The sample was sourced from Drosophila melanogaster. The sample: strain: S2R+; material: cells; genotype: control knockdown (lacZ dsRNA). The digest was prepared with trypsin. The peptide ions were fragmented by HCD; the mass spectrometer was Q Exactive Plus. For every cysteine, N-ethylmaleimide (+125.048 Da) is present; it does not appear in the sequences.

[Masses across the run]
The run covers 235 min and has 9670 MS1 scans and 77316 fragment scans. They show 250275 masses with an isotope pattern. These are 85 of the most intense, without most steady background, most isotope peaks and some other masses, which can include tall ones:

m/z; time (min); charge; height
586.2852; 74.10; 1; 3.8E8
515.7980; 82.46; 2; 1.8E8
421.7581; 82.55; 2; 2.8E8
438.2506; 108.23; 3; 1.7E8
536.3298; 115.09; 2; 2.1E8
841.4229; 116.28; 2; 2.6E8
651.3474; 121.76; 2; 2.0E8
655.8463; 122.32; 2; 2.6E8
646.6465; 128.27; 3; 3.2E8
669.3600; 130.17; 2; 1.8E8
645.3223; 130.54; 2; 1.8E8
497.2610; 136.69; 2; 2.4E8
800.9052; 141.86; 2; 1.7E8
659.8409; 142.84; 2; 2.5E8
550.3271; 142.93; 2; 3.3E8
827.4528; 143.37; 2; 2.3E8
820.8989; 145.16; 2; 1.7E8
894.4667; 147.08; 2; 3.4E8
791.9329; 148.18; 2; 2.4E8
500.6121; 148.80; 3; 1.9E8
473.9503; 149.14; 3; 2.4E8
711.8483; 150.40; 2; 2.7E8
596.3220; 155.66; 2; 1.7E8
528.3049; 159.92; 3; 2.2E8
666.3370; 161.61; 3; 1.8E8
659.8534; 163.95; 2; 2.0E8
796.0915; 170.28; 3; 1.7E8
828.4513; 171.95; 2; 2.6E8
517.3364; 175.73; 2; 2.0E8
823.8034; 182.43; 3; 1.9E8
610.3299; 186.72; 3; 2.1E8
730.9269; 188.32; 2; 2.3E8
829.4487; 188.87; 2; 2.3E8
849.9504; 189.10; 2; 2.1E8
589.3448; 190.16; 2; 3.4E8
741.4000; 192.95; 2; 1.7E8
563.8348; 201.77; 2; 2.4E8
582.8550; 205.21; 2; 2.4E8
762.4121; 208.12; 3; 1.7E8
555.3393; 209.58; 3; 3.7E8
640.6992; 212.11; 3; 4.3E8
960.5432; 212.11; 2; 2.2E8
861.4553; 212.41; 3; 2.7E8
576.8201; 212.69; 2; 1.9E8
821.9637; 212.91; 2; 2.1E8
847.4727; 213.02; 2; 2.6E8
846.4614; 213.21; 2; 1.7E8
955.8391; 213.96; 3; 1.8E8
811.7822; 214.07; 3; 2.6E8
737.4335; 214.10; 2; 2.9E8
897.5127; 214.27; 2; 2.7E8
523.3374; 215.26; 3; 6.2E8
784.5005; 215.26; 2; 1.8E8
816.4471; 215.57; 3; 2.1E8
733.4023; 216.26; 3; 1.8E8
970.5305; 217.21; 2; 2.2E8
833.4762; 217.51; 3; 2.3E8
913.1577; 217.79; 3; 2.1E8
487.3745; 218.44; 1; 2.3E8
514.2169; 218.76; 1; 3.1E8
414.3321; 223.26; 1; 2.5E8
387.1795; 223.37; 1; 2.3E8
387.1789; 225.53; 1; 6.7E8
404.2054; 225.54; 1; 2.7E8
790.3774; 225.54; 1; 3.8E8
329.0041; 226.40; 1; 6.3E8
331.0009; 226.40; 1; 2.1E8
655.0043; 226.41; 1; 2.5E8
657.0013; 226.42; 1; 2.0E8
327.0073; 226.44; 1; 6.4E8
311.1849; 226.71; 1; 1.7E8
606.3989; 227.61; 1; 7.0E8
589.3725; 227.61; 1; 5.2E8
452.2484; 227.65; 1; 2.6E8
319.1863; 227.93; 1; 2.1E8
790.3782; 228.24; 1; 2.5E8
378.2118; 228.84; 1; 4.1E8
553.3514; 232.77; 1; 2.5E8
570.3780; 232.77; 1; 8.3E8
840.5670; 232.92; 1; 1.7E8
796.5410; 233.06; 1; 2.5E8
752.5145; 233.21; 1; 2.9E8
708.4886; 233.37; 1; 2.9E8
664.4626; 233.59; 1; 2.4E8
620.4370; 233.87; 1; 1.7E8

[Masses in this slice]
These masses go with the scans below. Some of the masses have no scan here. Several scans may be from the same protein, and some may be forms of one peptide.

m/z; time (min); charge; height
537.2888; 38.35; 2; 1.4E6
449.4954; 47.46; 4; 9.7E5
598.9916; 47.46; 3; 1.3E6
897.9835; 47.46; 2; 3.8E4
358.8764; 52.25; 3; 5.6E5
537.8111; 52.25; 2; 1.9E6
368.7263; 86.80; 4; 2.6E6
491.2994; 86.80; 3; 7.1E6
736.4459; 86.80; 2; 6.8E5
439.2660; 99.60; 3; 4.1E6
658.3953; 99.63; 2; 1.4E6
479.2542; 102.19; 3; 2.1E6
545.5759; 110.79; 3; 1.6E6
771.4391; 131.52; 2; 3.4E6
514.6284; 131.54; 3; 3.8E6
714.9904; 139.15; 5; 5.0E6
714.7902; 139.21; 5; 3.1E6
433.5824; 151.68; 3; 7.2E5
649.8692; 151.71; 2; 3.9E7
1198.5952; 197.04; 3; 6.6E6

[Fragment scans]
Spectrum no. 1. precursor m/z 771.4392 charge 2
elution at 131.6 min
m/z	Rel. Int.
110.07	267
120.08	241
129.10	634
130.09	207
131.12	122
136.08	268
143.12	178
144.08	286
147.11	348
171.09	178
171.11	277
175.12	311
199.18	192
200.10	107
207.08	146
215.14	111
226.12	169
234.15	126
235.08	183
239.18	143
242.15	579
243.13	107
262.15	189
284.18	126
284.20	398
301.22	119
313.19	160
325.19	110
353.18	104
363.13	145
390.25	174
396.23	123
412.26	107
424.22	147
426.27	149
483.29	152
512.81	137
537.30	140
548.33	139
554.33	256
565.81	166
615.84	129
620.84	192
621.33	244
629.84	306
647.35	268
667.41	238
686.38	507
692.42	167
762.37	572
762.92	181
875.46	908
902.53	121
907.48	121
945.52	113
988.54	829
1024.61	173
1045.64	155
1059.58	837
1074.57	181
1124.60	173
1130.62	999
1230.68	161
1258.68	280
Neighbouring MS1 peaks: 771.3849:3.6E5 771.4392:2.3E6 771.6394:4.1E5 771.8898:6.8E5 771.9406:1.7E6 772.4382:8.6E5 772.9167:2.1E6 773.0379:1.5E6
Marked peaks:
y(1)	175.12
y(2)	262.15
y(3)	390.25
y(5)	647.35
y(6)	762.37
y(7)	875.46
y(8)	988.54
y(9)	1059.58
y(10)	1130.62
y(10)²⁺	565.81
y(11)	1258.68
y(11)²⁺	629.84
y(12)²⁺	686.38
b(2)	171.11
b(3)	284.20
b(4)	412.26
b(5)	483.29
b(6)	554.33
b(7)	667.41
y(11)-H2O²⁺	620.84
y(11)-NH3²⁺	621.33
b(6)-NH3	537.30
a(2)	143.12
prec-NH3²⁺	762.92
int(QA)	200.10
int(LQ)	242.15
int(LQA)	313.19
int(LLQA)	426.27
Shortlist:
1. GLLQAALLDQEKSR (prob. 99%)
From: Nuclear pore complex protein Nup214 (Nup214, Q9W1X4)

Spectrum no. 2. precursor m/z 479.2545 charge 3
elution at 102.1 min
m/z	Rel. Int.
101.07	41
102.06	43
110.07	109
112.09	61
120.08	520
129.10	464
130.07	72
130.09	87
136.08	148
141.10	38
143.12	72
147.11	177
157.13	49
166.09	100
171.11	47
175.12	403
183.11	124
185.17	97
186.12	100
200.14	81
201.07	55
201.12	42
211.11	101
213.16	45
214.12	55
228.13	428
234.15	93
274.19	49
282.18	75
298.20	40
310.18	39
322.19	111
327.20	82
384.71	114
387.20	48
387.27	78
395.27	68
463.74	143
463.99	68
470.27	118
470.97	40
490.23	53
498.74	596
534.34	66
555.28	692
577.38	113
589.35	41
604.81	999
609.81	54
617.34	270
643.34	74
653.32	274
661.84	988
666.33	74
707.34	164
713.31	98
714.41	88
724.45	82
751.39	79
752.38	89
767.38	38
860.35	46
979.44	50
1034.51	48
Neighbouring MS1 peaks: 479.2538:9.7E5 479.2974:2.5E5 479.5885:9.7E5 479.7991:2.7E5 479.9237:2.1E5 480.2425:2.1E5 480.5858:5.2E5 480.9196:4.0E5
Marked peaks:
y(1)	175.12
y(3)	387.20
y(6)²⁺	384.71
y(7)²⁺	498.74
y(8)²⁺	555.28
y(9)²⁺	604.81
y(10)²⁺	661.84
b(2)	228.13
b(3)	327.20
y(6)-NH3	751.39
y(7)-NH3	979.44
y(7)-NH3²⁺	490.23
y(10)-NH3²⁺	653.32
b(2)-NH3	211.11
b(3)-NH3	310.18
a(2)	200.14
int(VI-CO)	185.17
int(NV-CO)	186.12
int(VI)	213.16
int(NV)	214.12
immonium Q	101.07
immonium R-NH3	112.09
Shortlist:
1. INVICPQRPDR (prob. 98%)
From: Nuclear pore complex protein Nup214 (Nup214, Q9W1X4)

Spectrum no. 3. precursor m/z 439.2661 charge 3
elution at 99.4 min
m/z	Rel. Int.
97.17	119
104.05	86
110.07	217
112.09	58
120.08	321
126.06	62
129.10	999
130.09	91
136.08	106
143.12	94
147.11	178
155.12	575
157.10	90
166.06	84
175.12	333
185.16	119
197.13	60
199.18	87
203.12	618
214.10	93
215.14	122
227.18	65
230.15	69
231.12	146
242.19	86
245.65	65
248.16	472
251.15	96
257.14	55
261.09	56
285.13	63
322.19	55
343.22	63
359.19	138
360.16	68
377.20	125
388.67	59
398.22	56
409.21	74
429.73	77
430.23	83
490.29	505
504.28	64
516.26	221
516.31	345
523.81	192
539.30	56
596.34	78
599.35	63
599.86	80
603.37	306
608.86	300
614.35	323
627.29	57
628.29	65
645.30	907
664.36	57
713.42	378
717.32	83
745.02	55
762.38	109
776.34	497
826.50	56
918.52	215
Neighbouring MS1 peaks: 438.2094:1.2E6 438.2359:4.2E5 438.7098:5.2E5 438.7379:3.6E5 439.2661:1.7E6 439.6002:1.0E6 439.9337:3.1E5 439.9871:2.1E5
Marked peaks:
y(1)	147.11
y(2)	248.16
y(3)	377.20
y(4)	490.29
y(4)²⁺	245.65
y(5)	603.37
y(8)	918.52
y(9)²⁺	523.81
y(11)²⁺	608.86
b(2)	157.10
b(6)	614.35
b(7)	713.42
b(8)	826.50
y(1)-NH3	130.09
y(2)-H2O	230.15
y(3)-H2O	359.19
y(11)-H2O²⁺	599.86
b(6)-H2O	596.34
a(2)	129.10
a(3)	242.19
int(IL-CO)	199.18
int(IL)	227.18
Shortlist:
1. VGLKSEVILETK (prob. 99%)
From: Nuclear pore complex protein Nup214 (Nup214, Q9W1X4)

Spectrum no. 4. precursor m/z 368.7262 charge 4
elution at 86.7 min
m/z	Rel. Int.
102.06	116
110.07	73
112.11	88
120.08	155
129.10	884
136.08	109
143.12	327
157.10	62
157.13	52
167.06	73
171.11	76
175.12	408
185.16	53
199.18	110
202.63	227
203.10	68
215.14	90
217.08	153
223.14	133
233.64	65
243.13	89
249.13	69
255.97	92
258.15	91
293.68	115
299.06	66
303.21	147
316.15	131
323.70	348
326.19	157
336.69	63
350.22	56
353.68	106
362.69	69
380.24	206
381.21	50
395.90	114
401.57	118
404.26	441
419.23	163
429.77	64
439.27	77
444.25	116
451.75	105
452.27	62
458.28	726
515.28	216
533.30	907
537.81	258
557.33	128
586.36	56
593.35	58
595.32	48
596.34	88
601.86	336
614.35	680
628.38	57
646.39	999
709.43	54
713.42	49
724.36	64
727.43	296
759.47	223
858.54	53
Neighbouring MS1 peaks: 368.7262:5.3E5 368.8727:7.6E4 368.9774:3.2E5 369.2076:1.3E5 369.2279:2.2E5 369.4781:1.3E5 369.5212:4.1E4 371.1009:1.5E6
Compared with scan 3, the neutral mass is about 156.10 Da heavier. Shared peaks include that scan's b(2), b(6) and b(7). Moved by the same mass, divided by the ion's charge: scan 3's y(1) to 303.21 (y(2) here), y(2) to 404.26 (y(3) here), y(3) to 533.30 (y(4) here), y(4) to 646.39 (y(5) here), y(4)²⁺ to 323.70 (y(5)²⁺ here).
Marked peaks:
y(1)	175.12
y(2)	303.21
y(3)	404.26
y(3)²⁺	202.63
y(4)	533.30
y(5)	646.39
y(5)²⁺	323.70
y(6)	759.47
y(6)²⁺	380.24
y(7)	858.54
y(7)²⁺	429.77
y(9)²⁺	537.81
y(10)²⁺	601.86
y(10)³⁺	401.57
y(11)³⁺	439.27
y(12)³⁺	458.28
b(2)	157.10
b(6)	614.35
b(7)	713.42
y(4)-H2O²⁺	258.15
y(5)-H2O	628.38
y(10)-NH3²⁺	593.35
b(6)-H2O	596.34
a(2)	129.10
a(6)	586.36
int(GL-CO)	143.12
int(GL)	171.11
int(LE-CO)	215.14
int(SE)	217.08
int(LE)	243.13
int(SEV)	316.15
int(KSEV)	444.25
immonium E	102.06
Shortlist:
1. VGLKSEVILETKR (prob. 99%)
From: Nuclear pore complex protein Nup214 (Nup214, Q9W1X4)

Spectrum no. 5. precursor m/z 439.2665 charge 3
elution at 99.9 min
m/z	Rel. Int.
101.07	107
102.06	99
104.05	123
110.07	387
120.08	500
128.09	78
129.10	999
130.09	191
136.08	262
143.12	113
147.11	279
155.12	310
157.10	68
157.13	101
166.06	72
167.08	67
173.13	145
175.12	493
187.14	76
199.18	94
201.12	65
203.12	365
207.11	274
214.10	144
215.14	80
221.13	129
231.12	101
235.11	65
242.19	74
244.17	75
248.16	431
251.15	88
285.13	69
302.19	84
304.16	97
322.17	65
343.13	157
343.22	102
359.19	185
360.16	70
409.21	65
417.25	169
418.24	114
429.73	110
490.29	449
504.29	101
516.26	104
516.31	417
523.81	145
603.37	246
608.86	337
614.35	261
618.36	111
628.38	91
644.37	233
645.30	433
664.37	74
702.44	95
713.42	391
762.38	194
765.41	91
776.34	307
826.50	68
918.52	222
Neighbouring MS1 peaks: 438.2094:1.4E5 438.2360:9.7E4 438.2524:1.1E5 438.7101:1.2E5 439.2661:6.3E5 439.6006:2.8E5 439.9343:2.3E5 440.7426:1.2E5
Same precursor as scan 3 and at about the same time. Shared peaks include that scan's b(8), y(1), y(2), y(4), y(5), y(8), y(9)²⁺ and y(11)²⁺.
Marked peaks:
y(1)	147.11
y(2)	248.16
y(4)	490.29
y(5)	603.37
y(5)²⁺	302.19
y(6)	702.44
y(8)	918.52
y(9)²⁺	523.81
y(11)²⁺	608.86
b(2)	157.10
b(6)	614.35
b(7)	713.42
b(8)	826.50
y(1)-NH3	130.09
y(3)-H2O	359.19
a(2)	129.10
a(3)	242.19
immonium E	102.06
Shortlist:
1. VGLKSEVILETK (prob. 99%)
From: Nuclear pore complex protein Nup214 (Nup214, Q9W1X4)

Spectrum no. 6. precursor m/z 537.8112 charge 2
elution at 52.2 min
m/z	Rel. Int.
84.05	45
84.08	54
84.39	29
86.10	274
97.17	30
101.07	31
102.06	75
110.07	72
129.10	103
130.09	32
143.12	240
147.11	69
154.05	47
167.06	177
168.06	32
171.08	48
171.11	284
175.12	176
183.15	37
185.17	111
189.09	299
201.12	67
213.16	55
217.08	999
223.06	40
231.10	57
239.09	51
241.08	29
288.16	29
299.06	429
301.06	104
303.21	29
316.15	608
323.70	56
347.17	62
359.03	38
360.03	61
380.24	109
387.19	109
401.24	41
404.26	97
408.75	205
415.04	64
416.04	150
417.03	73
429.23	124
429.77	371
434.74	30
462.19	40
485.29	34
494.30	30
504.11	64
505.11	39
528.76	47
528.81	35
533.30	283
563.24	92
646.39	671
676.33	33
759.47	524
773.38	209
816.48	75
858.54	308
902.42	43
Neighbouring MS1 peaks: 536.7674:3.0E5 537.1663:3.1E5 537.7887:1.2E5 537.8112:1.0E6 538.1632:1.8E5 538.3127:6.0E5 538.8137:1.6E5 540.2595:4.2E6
Relative to scan 4, the neutral mass is about 397.27 Da lighter. The peaks in common include scan 4's y(3), y(4), y(5), y(5)²⁺, y(6), y(6)²⁺, y(7) and y(7)²⁺. Moved by the same mass: that scan's b(6) to 217.08 (b(2) here), b(7) to 316.15 (b(3) here).
Marked peaks:
y(1)	175.12
y(2)	303.21
y(3)	404.26
y(4)	533.30
y(5)	646.39
y(5)²⁺	323.70
y(6)	759.47
y(6)²⁺	380.24
y(7)	858.54
y(7)²⁺	429.77
y(8)²⁺	494.30
b(2)	217.08
b(3)	316.15
b(4)	429.23
y(8)-H2O²⁺	485.29
a(2)	189.09
a(3)	288.16
a(4)	401.24
prec-H2O²⁺	528.81
int(VI-CO)	185.17
int(VI)	213.16
int(ET)	231.10
immonium E-H2O	84.05
immonium K-NH3	84.08
immonium L/I	86.10
immonium E	102.06
Shortlist:
1. SEVILETKR (prob. 99%)
From: Nuclear pore complex protein Nup214 (Nup214, Q9W1X4)

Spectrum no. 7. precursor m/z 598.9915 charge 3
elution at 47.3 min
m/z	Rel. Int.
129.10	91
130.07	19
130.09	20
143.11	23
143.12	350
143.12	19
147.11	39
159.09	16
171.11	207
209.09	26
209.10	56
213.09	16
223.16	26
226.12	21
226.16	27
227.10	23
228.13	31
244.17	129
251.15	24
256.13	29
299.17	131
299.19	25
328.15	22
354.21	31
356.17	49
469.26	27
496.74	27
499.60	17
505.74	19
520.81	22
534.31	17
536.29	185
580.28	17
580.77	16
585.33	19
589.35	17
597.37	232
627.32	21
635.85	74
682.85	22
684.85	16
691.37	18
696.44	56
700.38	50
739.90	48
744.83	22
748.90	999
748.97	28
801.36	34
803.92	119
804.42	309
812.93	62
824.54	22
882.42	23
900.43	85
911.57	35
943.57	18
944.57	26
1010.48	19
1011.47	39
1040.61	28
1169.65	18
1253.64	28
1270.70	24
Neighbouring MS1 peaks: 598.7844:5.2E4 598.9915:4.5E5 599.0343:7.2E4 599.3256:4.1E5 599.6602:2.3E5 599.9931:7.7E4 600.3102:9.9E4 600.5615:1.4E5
Marked peaks:
y(1)	147.11
y(2)	244.17
y(5)	597.37
y(5)²⁺	299.19
y(6)	696.44
y(7)	824.54
y(8)	911.57
y(9)	1040.61
y(9)²⁺	520.81
y(10)	1169.65
y(10)²⁺	585.33
y(11)	1270.70
y(11)²⁺	635.85
y(12)²⁺	700.38
y(13)²⁺	748.90
y(14)²⁺	812.93
b(2)	171.11
b(3)	299.17
y(1)-H2O	129.10
y(1)-NH3	130.09
y(2)-H2O	226.16
y(12)-H2O²⁺	691.37
y(13)-H2O²⁺	739.90
y(14)-H2O²⁺	803.92
y(14)-NH3²⁺	804.42
a(2)	143.12
int(PE-H2O)	209.09
int(QP)	226.12
int(PE)	227.10
int(VQ)	228.13
int(PET)	328.15
int(PQK)	354.21
Shortlist:
1. AVQPETEESKVPQKPK (prob. 99%)
From: Nuclear pore complex protein Nup214 (Nup214, Q9W1X4)

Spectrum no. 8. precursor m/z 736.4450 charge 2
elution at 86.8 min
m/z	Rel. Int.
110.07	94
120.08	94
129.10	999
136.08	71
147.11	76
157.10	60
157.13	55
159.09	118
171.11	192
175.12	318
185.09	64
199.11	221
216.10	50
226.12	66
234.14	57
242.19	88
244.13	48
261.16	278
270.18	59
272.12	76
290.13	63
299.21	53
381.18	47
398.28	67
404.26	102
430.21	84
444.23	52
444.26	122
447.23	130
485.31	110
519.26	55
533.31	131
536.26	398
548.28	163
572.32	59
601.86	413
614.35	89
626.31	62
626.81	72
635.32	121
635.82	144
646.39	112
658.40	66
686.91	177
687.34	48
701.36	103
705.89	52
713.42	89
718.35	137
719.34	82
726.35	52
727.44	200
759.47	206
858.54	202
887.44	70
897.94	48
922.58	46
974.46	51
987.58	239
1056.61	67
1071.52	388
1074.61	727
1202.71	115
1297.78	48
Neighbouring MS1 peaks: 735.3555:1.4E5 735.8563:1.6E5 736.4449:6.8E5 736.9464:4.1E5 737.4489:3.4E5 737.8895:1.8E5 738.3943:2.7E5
The same neutral mass as scan 4, in a different charge state and at about the same time. Shared peaks include that scan's b(7), y(1), y(3), y(4), y(5), y(6), y(7) and y(10)²⁺.
Marked peaks:
y(1)	175.12
y(3)	404.26
y(4)	533.31
y(5)	646.39
y(6)	759.47
y(7)	858.54
y(8)	987.58
y(9)	1074.61
y(10)	1202.71
y(10)²⁺	601.86
y(11)²⁺	658.40
y(12)²⁺	686.91
b(2)	157.10
b(3)	270.18
b(4)	398.28
b(5)	485.31
b(6)	614.35
b(7)	713.42
b(12)	1297.78
y(9)-H2O	1056.61
a(2)	129.10
a(3)	242.19
prec-H2O²⁺	727.44
int(GL)	171.11
int(GLK)	299.21
Shortlist:
1. VGLKSEVILETKR (prob. 99%)
From: Nuclear pore complex protein Nup214 (Nup214, Q9W1X4)

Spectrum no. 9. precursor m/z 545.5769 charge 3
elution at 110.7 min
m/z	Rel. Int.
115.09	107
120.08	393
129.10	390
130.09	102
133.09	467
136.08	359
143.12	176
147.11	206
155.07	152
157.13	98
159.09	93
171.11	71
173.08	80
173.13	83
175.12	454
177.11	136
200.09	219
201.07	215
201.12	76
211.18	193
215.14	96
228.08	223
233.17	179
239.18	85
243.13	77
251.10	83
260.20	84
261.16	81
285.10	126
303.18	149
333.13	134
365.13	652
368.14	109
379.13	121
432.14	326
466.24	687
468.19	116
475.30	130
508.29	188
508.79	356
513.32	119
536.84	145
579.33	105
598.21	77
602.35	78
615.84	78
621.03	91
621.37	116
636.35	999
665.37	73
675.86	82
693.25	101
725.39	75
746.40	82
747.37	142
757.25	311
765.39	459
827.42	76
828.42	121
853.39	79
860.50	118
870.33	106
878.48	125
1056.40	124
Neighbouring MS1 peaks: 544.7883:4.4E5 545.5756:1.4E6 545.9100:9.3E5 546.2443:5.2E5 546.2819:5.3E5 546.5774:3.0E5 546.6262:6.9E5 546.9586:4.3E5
Marked peaks:
y(1)	175.12
y(2)	303.18
y(3)	466.24
y(4)	579.33
y(5)	636.35
y(6)	765.39
y(7)	878.48
b(2)	285.10
b(3)	432.14
b(5)	757.25
b(5)²⁺	379.13
b(6)	870.33
b(8)	1056.40
y(6)-H2O	747.37
b(3)-CH4SO	368.14
b(5)-CH4SO	693.25
immonium Y	136.08
Shortlist:
1. M(+15.99)HM(+15.99)PCLEGIYQR (prob. 99%)
From: Nuclear pore complex protein Nup214 (Nup214, Q9W1X4)

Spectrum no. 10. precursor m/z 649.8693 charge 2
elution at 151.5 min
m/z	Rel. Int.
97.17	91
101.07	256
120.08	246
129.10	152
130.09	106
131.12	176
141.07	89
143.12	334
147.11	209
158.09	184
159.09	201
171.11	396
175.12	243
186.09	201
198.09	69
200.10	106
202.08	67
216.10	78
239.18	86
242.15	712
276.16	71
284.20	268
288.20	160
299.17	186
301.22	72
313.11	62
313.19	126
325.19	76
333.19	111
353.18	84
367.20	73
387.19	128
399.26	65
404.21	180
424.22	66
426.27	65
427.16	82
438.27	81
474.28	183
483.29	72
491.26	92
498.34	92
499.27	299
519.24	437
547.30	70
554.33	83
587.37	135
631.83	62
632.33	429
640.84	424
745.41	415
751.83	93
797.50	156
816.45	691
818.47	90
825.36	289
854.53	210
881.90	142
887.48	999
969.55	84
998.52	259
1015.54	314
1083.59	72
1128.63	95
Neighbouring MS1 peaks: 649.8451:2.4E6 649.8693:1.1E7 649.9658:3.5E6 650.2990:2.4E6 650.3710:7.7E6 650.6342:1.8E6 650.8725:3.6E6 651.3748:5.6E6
Compared with scan 1, this peptide measures about 243.14 Da lighter. Recurring here: scan 1's b(2), b(3), b(5) and b(6). Shifted by that mass: scan 1's y(3) to 147.11 (y(1) here), y(5) to 404.21 (y(3) here), y(6) to 519.24 (y(4) here), y(7) to 632.33 (y(5) here), y(8) to 745.41 (y(6) here).
Marked peaks:
y(1)	147.11
y(2)	276.16
y(3)	404.21
y(4)	519.24
y(5)	632.33
y(6)	745.41
y(7)	816.45
y(8)	887.48
y(9)	1015.54
y(10)	1128.63
b(2)	171.11
b(3)	284.20
b(5)	483.29
b(6)	554.33
y(1)-H2O	129.10
y(1)-NH3	130.09
y(3)-NH3	387.19
y(9)-NH3	998.52
y(9)-H2O²⁺	499.27
a(2)	143.12
int(QA)	200.10
int(LQ)	242.15
int(LQA)	313.19
int(LLQA)	426.27
immonium Q	101.07
Shortlist:
1. GLLQAALLDQEK (prob. 99%)
From: Nuclear pore complex protein Nup214 (Nup214, Q9W1X4)

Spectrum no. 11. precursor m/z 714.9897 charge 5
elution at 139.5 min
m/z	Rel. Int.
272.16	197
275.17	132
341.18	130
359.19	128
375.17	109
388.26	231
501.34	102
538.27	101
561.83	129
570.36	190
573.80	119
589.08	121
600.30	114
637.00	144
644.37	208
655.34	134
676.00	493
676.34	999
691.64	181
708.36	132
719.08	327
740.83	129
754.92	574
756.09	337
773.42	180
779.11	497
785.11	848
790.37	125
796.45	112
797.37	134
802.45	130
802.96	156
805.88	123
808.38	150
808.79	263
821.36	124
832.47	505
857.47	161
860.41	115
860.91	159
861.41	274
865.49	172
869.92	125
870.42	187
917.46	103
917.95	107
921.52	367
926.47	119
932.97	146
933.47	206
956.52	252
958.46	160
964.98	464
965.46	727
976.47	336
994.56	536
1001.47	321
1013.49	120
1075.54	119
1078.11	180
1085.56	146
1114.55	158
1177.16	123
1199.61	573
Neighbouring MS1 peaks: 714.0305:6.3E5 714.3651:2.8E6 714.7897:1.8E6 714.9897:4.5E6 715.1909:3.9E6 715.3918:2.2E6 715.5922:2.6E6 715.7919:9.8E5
Marked peaks:
y(5)	570.36
y(7)	796.45
y(9)	994.56
y(10)²⁺	561.83
y(14)²⁺	754.92
y(20)²⁺	1078.11
y(20)³⁺	719.08
y(22)²⁺	1177.16
y(22)³⁺	785.11
y(23)³⁺	808.79
y(24)³⁺	832.47
y(25)³⁺	865.49
y(27)³⁺	921.52
b(3)	272.16
b(4)	359.19
b(9)	808.38
b(11)	976.47
b(12)	1075.54
b(4)-H2O	341.18
b(9)-H2O	790.37
b(11)-H2O	958.46
b(14)-H2O	1199.61
Shortlist:
1. SALSFGTGSPAVAAPTPKPNPLSAVEKPTPEPTKPK selected as M+1 (prob. 90%)
From: Nuclear pore complex protein Nup214 (Nup214, Q9W1X4)

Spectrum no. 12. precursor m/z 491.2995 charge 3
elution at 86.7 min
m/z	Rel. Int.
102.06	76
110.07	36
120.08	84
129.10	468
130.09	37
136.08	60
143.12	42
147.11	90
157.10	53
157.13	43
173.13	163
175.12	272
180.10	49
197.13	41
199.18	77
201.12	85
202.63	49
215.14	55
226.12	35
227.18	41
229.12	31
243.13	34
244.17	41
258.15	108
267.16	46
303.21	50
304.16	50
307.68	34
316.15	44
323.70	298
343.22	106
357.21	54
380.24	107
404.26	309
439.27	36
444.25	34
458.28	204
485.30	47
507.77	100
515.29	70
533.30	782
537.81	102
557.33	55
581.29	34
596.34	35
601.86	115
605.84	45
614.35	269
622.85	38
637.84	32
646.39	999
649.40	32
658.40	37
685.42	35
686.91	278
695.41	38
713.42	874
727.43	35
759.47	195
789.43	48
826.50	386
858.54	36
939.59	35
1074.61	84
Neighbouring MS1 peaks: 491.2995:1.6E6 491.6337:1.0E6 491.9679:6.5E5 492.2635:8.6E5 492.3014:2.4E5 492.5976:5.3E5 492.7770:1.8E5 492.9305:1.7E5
Same neutral mass as scan 4, in a different charge state and at about the same time. Shared peaks include that scan's y(5)²⁺, y(6), y(6)²⁺, y(7), y(9)²⁺, y(10)²⁺, y(11)³⁺ and y(12)³⁺.
Marked peaks:
y(1)	175.12
y(2)	303.21
y(3)	404.26
y(3)²⁺	202.63
y(4)	533.30
y(4)²⁺	267.16
y(5)	646.39
y(5)²⁺	323.70
y(6)	759.47
y(6)²⁺	380.24
y(7)	858.54
y(9)	1074.61
y(9)²⁺	537.81
y(10)²⁺	601.86
y(11)²⁺	658.40
y(11)³⁺	439.27
y(12)²⁺	686.91
y(12)³⁺	458.28
b(2)	157.10
b(6)	614.35
b(6)²⁺	307.68
b(7)	713.42
b(7)²⁺	357.21
b(8)	826.50
b(9)	939.59
b(12)²⁺	649.40
y(4)-H2O	515.29
y(4)-H2O²⁺	258.15
b(6)-H2O	596.34
b(7)-H2O	695.41
a(2)	129.10
a(7)	685.42
int(IL-CO)	199.18
int(EV-CO)	201.12
int(LE-CO)	215.14
int(IL)	227.18
int(EV)	229.12
int(LE)	243.13
int(SEV)	316.15
int(KSEV)	444.25
immonium E	102.06
Shortlist:
1. VGLKSEVILETKR (prob. 99%)
From: Nuclear pore complex protein Nup214 (Nup214, Q9W1X4)

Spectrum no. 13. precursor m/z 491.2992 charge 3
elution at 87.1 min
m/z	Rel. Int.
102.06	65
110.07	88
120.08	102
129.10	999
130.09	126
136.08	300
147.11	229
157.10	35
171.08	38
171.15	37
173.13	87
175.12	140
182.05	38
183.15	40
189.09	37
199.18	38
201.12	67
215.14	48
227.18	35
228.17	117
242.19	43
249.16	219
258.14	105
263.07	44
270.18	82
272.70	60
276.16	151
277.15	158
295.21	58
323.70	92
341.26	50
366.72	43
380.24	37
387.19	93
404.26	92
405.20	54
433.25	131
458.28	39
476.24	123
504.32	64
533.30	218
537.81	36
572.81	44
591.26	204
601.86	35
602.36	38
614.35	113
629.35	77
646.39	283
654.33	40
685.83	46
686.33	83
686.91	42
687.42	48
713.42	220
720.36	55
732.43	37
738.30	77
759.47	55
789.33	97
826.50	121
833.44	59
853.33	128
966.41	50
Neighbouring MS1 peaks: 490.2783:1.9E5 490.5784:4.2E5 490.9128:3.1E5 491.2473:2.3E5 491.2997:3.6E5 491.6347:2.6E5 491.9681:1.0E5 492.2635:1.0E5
Same neutral mass as scan 4, at another charge and at about the same time. Recurring here: scan 4's y(4), y(5), y(5)²⁺, y(6), y(6)²⁺, y(9)²⁺, y(10)²⁺ and y(12)³⁺.
Marked peaks:
y(1)	175.12
y(3)	404.26
y(4)	533.30
y(5)	646.39
y(5)²⁺	323.70
y(6)	759.47
y(6)²⁺	380.24
y(9)²⁺	537.81
y(10)²⁺	601.86
y(12)²⁺	686.91
y(12)³⁺	458.28
b(2)	157.10
b(3)	270.18
b(6)	614.35
b(7)	713.42
b(8)	826.50
a(2)	129.10
a(3)	242.19
int(IL-CO)	199.18
int(IL)	227.18
immonium E	102.06
y(10)²⁺ isotope	602.36
y(12)²⁺ isotope	687.42
Shortlist:
1. VGLKSEVILETKR (prob. 99%)
From: Nuclear pore complex protein Nup214 (Nup214, Q9W1X4)

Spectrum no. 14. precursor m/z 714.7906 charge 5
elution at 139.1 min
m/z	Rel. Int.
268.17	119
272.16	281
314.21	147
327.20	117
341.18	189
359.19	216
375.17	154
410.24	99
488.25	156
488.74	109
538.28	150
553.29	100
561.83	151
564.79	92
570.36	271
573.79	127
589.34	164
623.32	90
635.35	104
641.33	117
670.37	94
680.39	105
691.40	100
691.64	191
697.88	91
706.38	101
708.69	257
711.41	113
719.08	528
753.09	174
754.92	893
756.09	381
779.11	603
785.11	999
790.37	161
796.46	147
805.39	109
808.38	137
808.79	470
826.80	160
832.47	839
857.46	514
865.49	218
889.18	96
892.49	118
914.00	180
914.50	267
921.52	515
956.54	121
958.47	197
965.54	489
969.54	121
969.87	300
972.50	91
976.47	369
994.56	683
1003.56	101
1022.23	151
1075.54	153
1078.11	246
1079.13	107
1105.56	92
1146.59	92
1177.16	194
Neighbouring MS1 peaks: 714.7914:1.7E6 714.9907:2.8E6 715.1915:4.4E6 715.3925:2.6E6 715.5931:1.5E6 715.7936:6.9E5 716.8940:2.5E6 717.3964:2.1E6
Marked peaks:
y(5)	570.36
y(7)	796.46
y(9)	994.56
y(10)²⁺	561.83
y(13)²⁺	711.41
y(14)²⁺	754.92
y(18)²⁺	965.54
y(20)²⁺	1078.11
y(20)³⁺	719.08
y(22)²⁺	1177.16
y(22)³⁺	785.11
y(23)³⁺	808.79
y(24)³⁺	832.47
y(25)³⁺	865.49
y(26)³⁺	889.18
y(27)³⁺	921.52
y(29)³⁺	969.54
y(31)³⁺	1022.23
b(3)	272.16
b(4)	359.19
b(9)	808.38
b(11)	976.47
b(12)	1075.54
b(13)	1146.59
y(18)-H2O²⁺	956.54
b(4)-H2O	341.18
b(5)-H2O	488.25
b(9)-H2O	790.37
b(11)-H2O	958.47
int(PAV)	268.17
int(TPK)	327.20
int(PAVAA)	410.24
int(PTPKPN)	635.35
y(29)³⁺ isotope	969.87
Shortlist:
1. SALSFGTGSPAVAAPTPKPNPLSAVEKPTPEPTKPK (prob. 99%)
From: Nuclear pore complex protein Nup214 (Nup214, Q9W1X4)

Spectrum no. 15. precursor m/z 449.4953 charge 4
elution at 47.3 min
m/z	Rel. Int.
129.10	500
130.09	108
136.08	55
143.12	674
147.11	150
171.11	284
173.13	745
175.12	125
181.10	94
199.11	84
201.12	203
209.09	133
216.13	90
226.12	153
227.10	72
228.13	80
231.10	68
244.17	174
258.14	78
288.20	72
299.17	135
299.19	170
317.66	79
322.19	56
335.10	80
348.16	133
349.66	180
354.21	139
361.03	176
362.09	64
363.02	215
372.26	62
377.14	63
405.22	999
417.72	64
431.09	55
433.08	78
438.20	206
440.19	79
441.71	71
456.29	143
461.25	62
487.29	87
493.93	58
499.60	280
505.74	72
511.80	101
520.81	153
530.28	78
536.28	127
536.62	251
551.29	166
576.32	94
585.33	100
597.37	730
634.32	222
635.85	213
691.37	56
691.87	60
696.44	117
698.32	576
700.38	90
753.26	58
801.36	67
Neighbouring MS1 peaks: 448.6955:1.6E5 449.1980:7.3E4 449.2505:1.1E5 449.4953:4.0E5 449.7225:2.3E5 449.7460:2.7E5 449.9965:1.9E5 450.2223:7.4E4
The same neutral mass as scan 7, at another charge and at about the same time. Shared peaks include scan 7's y(2), y(5), y(5)²⁺, y(6), y(9)²⁺, y(10)²⁺, y(11)²⁺ and y(12)²⁺.
Marked peaks:
y(1)	147.11
y(2)	244.17
y(3)	372.26
y(5)	597.37
y(5)²⁺	299.19
y(6)	696.44
y(8)²⁺	456.29
y(9)²⁺	520.81
y(10)²⁺	585.33
y(11)²⁺	635.85
y(12)²⁺	700.38
y(13)³⁺	499.60
b(2)	171.11
b(3)	299.17
y(1)-H2O	129.10
y(1)-NH3	130.09
y(9)-H2O²⁺	511.80
y(10)-H2O²⁺	576.32
y(12)-H2O²⁺	691.37
y(12)-NH3²⁺	691.87
a(2)	143.12
int(PQK)	354.21
Shortlist:
1. AVQPETEESKVPQKPK (prob. 99%)
From: Nuclear pore complex protein Nup214 (Nup214, Q9W1X4)

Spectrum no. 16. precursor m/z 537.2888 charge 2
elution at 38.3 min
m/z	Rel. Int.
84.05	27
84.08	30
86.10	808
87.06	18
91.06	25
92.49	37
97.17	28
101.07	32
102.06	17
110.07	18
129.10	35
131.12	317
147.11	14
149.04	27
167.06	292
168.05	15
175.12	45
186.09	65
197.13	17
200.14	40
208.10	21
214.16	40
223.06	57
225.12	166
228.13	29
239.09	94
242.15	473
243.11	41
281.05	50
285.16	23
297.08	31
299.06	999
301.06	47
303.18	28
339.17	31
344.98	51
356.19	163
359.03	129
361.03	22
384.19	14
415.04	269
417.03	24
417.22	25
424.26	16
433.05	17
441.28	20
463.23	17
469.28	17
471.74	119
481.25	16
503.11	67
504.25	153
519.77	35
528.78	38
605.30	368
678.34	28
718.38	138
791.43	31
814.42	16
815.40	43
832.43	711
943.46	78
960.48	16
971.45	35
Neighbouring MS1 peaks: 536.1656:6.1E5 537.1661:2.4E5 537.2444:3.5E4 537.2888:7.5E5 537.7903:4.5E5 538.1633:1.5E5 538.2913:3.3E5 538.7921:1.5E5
Marked peaks:
y(1)	175.12
y(2)	303.18
y(3)	417.22
y(4)	504.25
y(5)	605.30
y(6)	718.38
y(7)	832.43
y(8)	960.48
b(2)	242.15
b(3)	356.19
b(4)	469.28
y(7)-H2O	814.42
y(7)-NH3	815.40
y(8)-NH3	943.46
y(8)-H2O²⁺	471.74
b(2)-NH3	225.12
b(3)-NH3	339.17
a(2)	214.16
a(4)	441.28
prec-NH3²⁺	528.78
int(NL-CO)	200.14
int(NL)	228.13
int(QN)	243.11
immonium Q-NH3	84.05
immonium L/I	86.10
immonium N	87.06
immonium Q	101.07
Shortlist:
1. LQNLTSNQR (prob. 99%)
From: Nuclear pore complex protein Nup214 (Nup214, Q9W1X4)

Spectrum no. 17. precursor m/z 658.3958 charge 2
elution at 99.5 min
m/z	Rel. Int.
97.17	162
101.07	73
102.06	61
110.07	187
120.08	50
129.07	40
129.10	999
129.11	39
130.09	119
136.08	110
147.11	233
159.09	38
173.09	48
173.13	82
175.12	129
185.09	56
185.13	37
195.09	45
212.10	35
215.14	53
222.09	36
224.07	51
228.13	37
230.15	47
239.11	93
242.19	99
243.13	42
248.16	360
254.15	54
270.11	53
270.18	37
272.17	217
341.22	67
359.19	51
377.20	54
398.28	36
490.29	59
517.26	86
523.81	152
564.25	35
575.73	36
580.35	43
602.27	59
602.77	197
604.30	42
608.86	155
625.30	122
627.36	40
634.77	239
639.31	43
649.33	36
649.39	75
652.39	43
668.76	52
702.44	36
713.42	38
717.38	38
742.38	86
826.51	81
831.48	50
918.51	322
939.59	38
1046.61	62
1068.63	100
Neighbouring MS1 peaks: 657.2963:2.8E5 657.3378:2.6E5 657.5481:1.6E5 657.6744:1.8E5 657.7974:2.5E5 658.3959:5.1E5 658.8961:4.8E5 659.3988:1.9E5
Same neutral mass as scan 3, in a different charge state and at about the same time. The peaks in common include that scan's b(8), y(1), y(2), y(3), y(4), y(8), y(9)²⁺ and y(11)²⁺.
Marked peaks:
y(1)	147.11
y(2)	248.16
y(3)	377.20
y(4)	490.29
y(6)	702.44
y(7)	831.48
y(8)	918.51
y(9)	1046.61
y(9)²⁺	523.81
y(10)²⁺	580.35
y(11)²⁺	608.86
b(3)	270.18
b(4)	398.28
b(7)	713.42
b(8)	826.51
b(9)	939.59
b(10)	1068.63
y(1)-NH3	130.09
y(2)-H2O	230.15
y(3)-H2O	359.19
a(2)	129.10
a(3)	242.19
prec-H2O²⁺	649.39
int(LE-CO)	215.14
int(LE)	243.13
immonium E	102.06
Shortlist:
1. VGLKSEVILETK (prob. 99%)
From: Nuclear pore complex protein Nup214 (Nup214, Q9W1X4)

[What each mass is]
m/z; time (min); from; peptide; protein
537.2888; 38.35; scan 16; LQNLTSNQR; Nup214
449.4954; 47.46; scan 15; AVQPETEESKVPQKPK; Nup214
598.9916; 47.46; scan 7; AVQPETEESKVPQKPK; Nup214
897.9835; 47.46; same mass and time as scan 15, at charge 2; AVQPETEESKVPQKPK; Nup214
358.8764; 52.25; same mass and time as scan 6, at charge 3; SEVILETKR; Nup214
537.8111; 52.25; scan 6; SEVILETKR; Nup214
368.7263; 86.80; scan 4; VGLKSEVILETKR; Nup214
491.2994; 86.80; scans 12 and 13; VGLKSEVILETKR; Nup214
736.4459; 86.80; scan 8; VGLKSEVILETKR; Nup214
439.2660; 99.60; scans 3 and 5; VGLKSEVILETK; Nup214
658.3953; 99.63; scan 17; VGLKSEVILETK; Nup214
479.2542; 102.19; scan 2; INVICPQRPDR; Nup214
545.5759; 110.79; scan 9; M(+15.99)HM(+15.99)PCLEGIYQR; Nup214
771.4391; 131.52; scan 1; GLLQAALLDQEKSR; Nup214
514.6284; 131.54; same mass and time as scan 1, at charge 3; GLLQAALLDQEKSR; Nup214
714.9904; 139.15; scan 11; SALSFGTGSPAVAAPTPKPNPLSAVEKPTPEPTKPK selected as M+1; Nup214
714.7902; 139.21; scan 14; SALSFGTGSPAVAAPTPKPNPLSAVEKPTPEPTKPK; Nup214
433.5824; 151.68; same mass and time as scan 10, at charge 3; GLLQAALLDQEK; Nup214
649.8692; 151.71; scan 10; GLLQAALLDQEK; Nup214
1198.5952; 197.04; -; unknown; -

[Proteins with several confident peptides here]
- Scans 1, 2, 3, 4, 5, 6, 7, 8, 9, 10, 11, 12, 13, 14, 15, 16 and 17: 10 peptides of Nuclear pore complex protein Nup214 (Nup214, Q9W1X4). These scans cover residues 755-766, 770-778, 792-805, 852-875, 1005-1040 and 1052-1067 of its 1711 residues.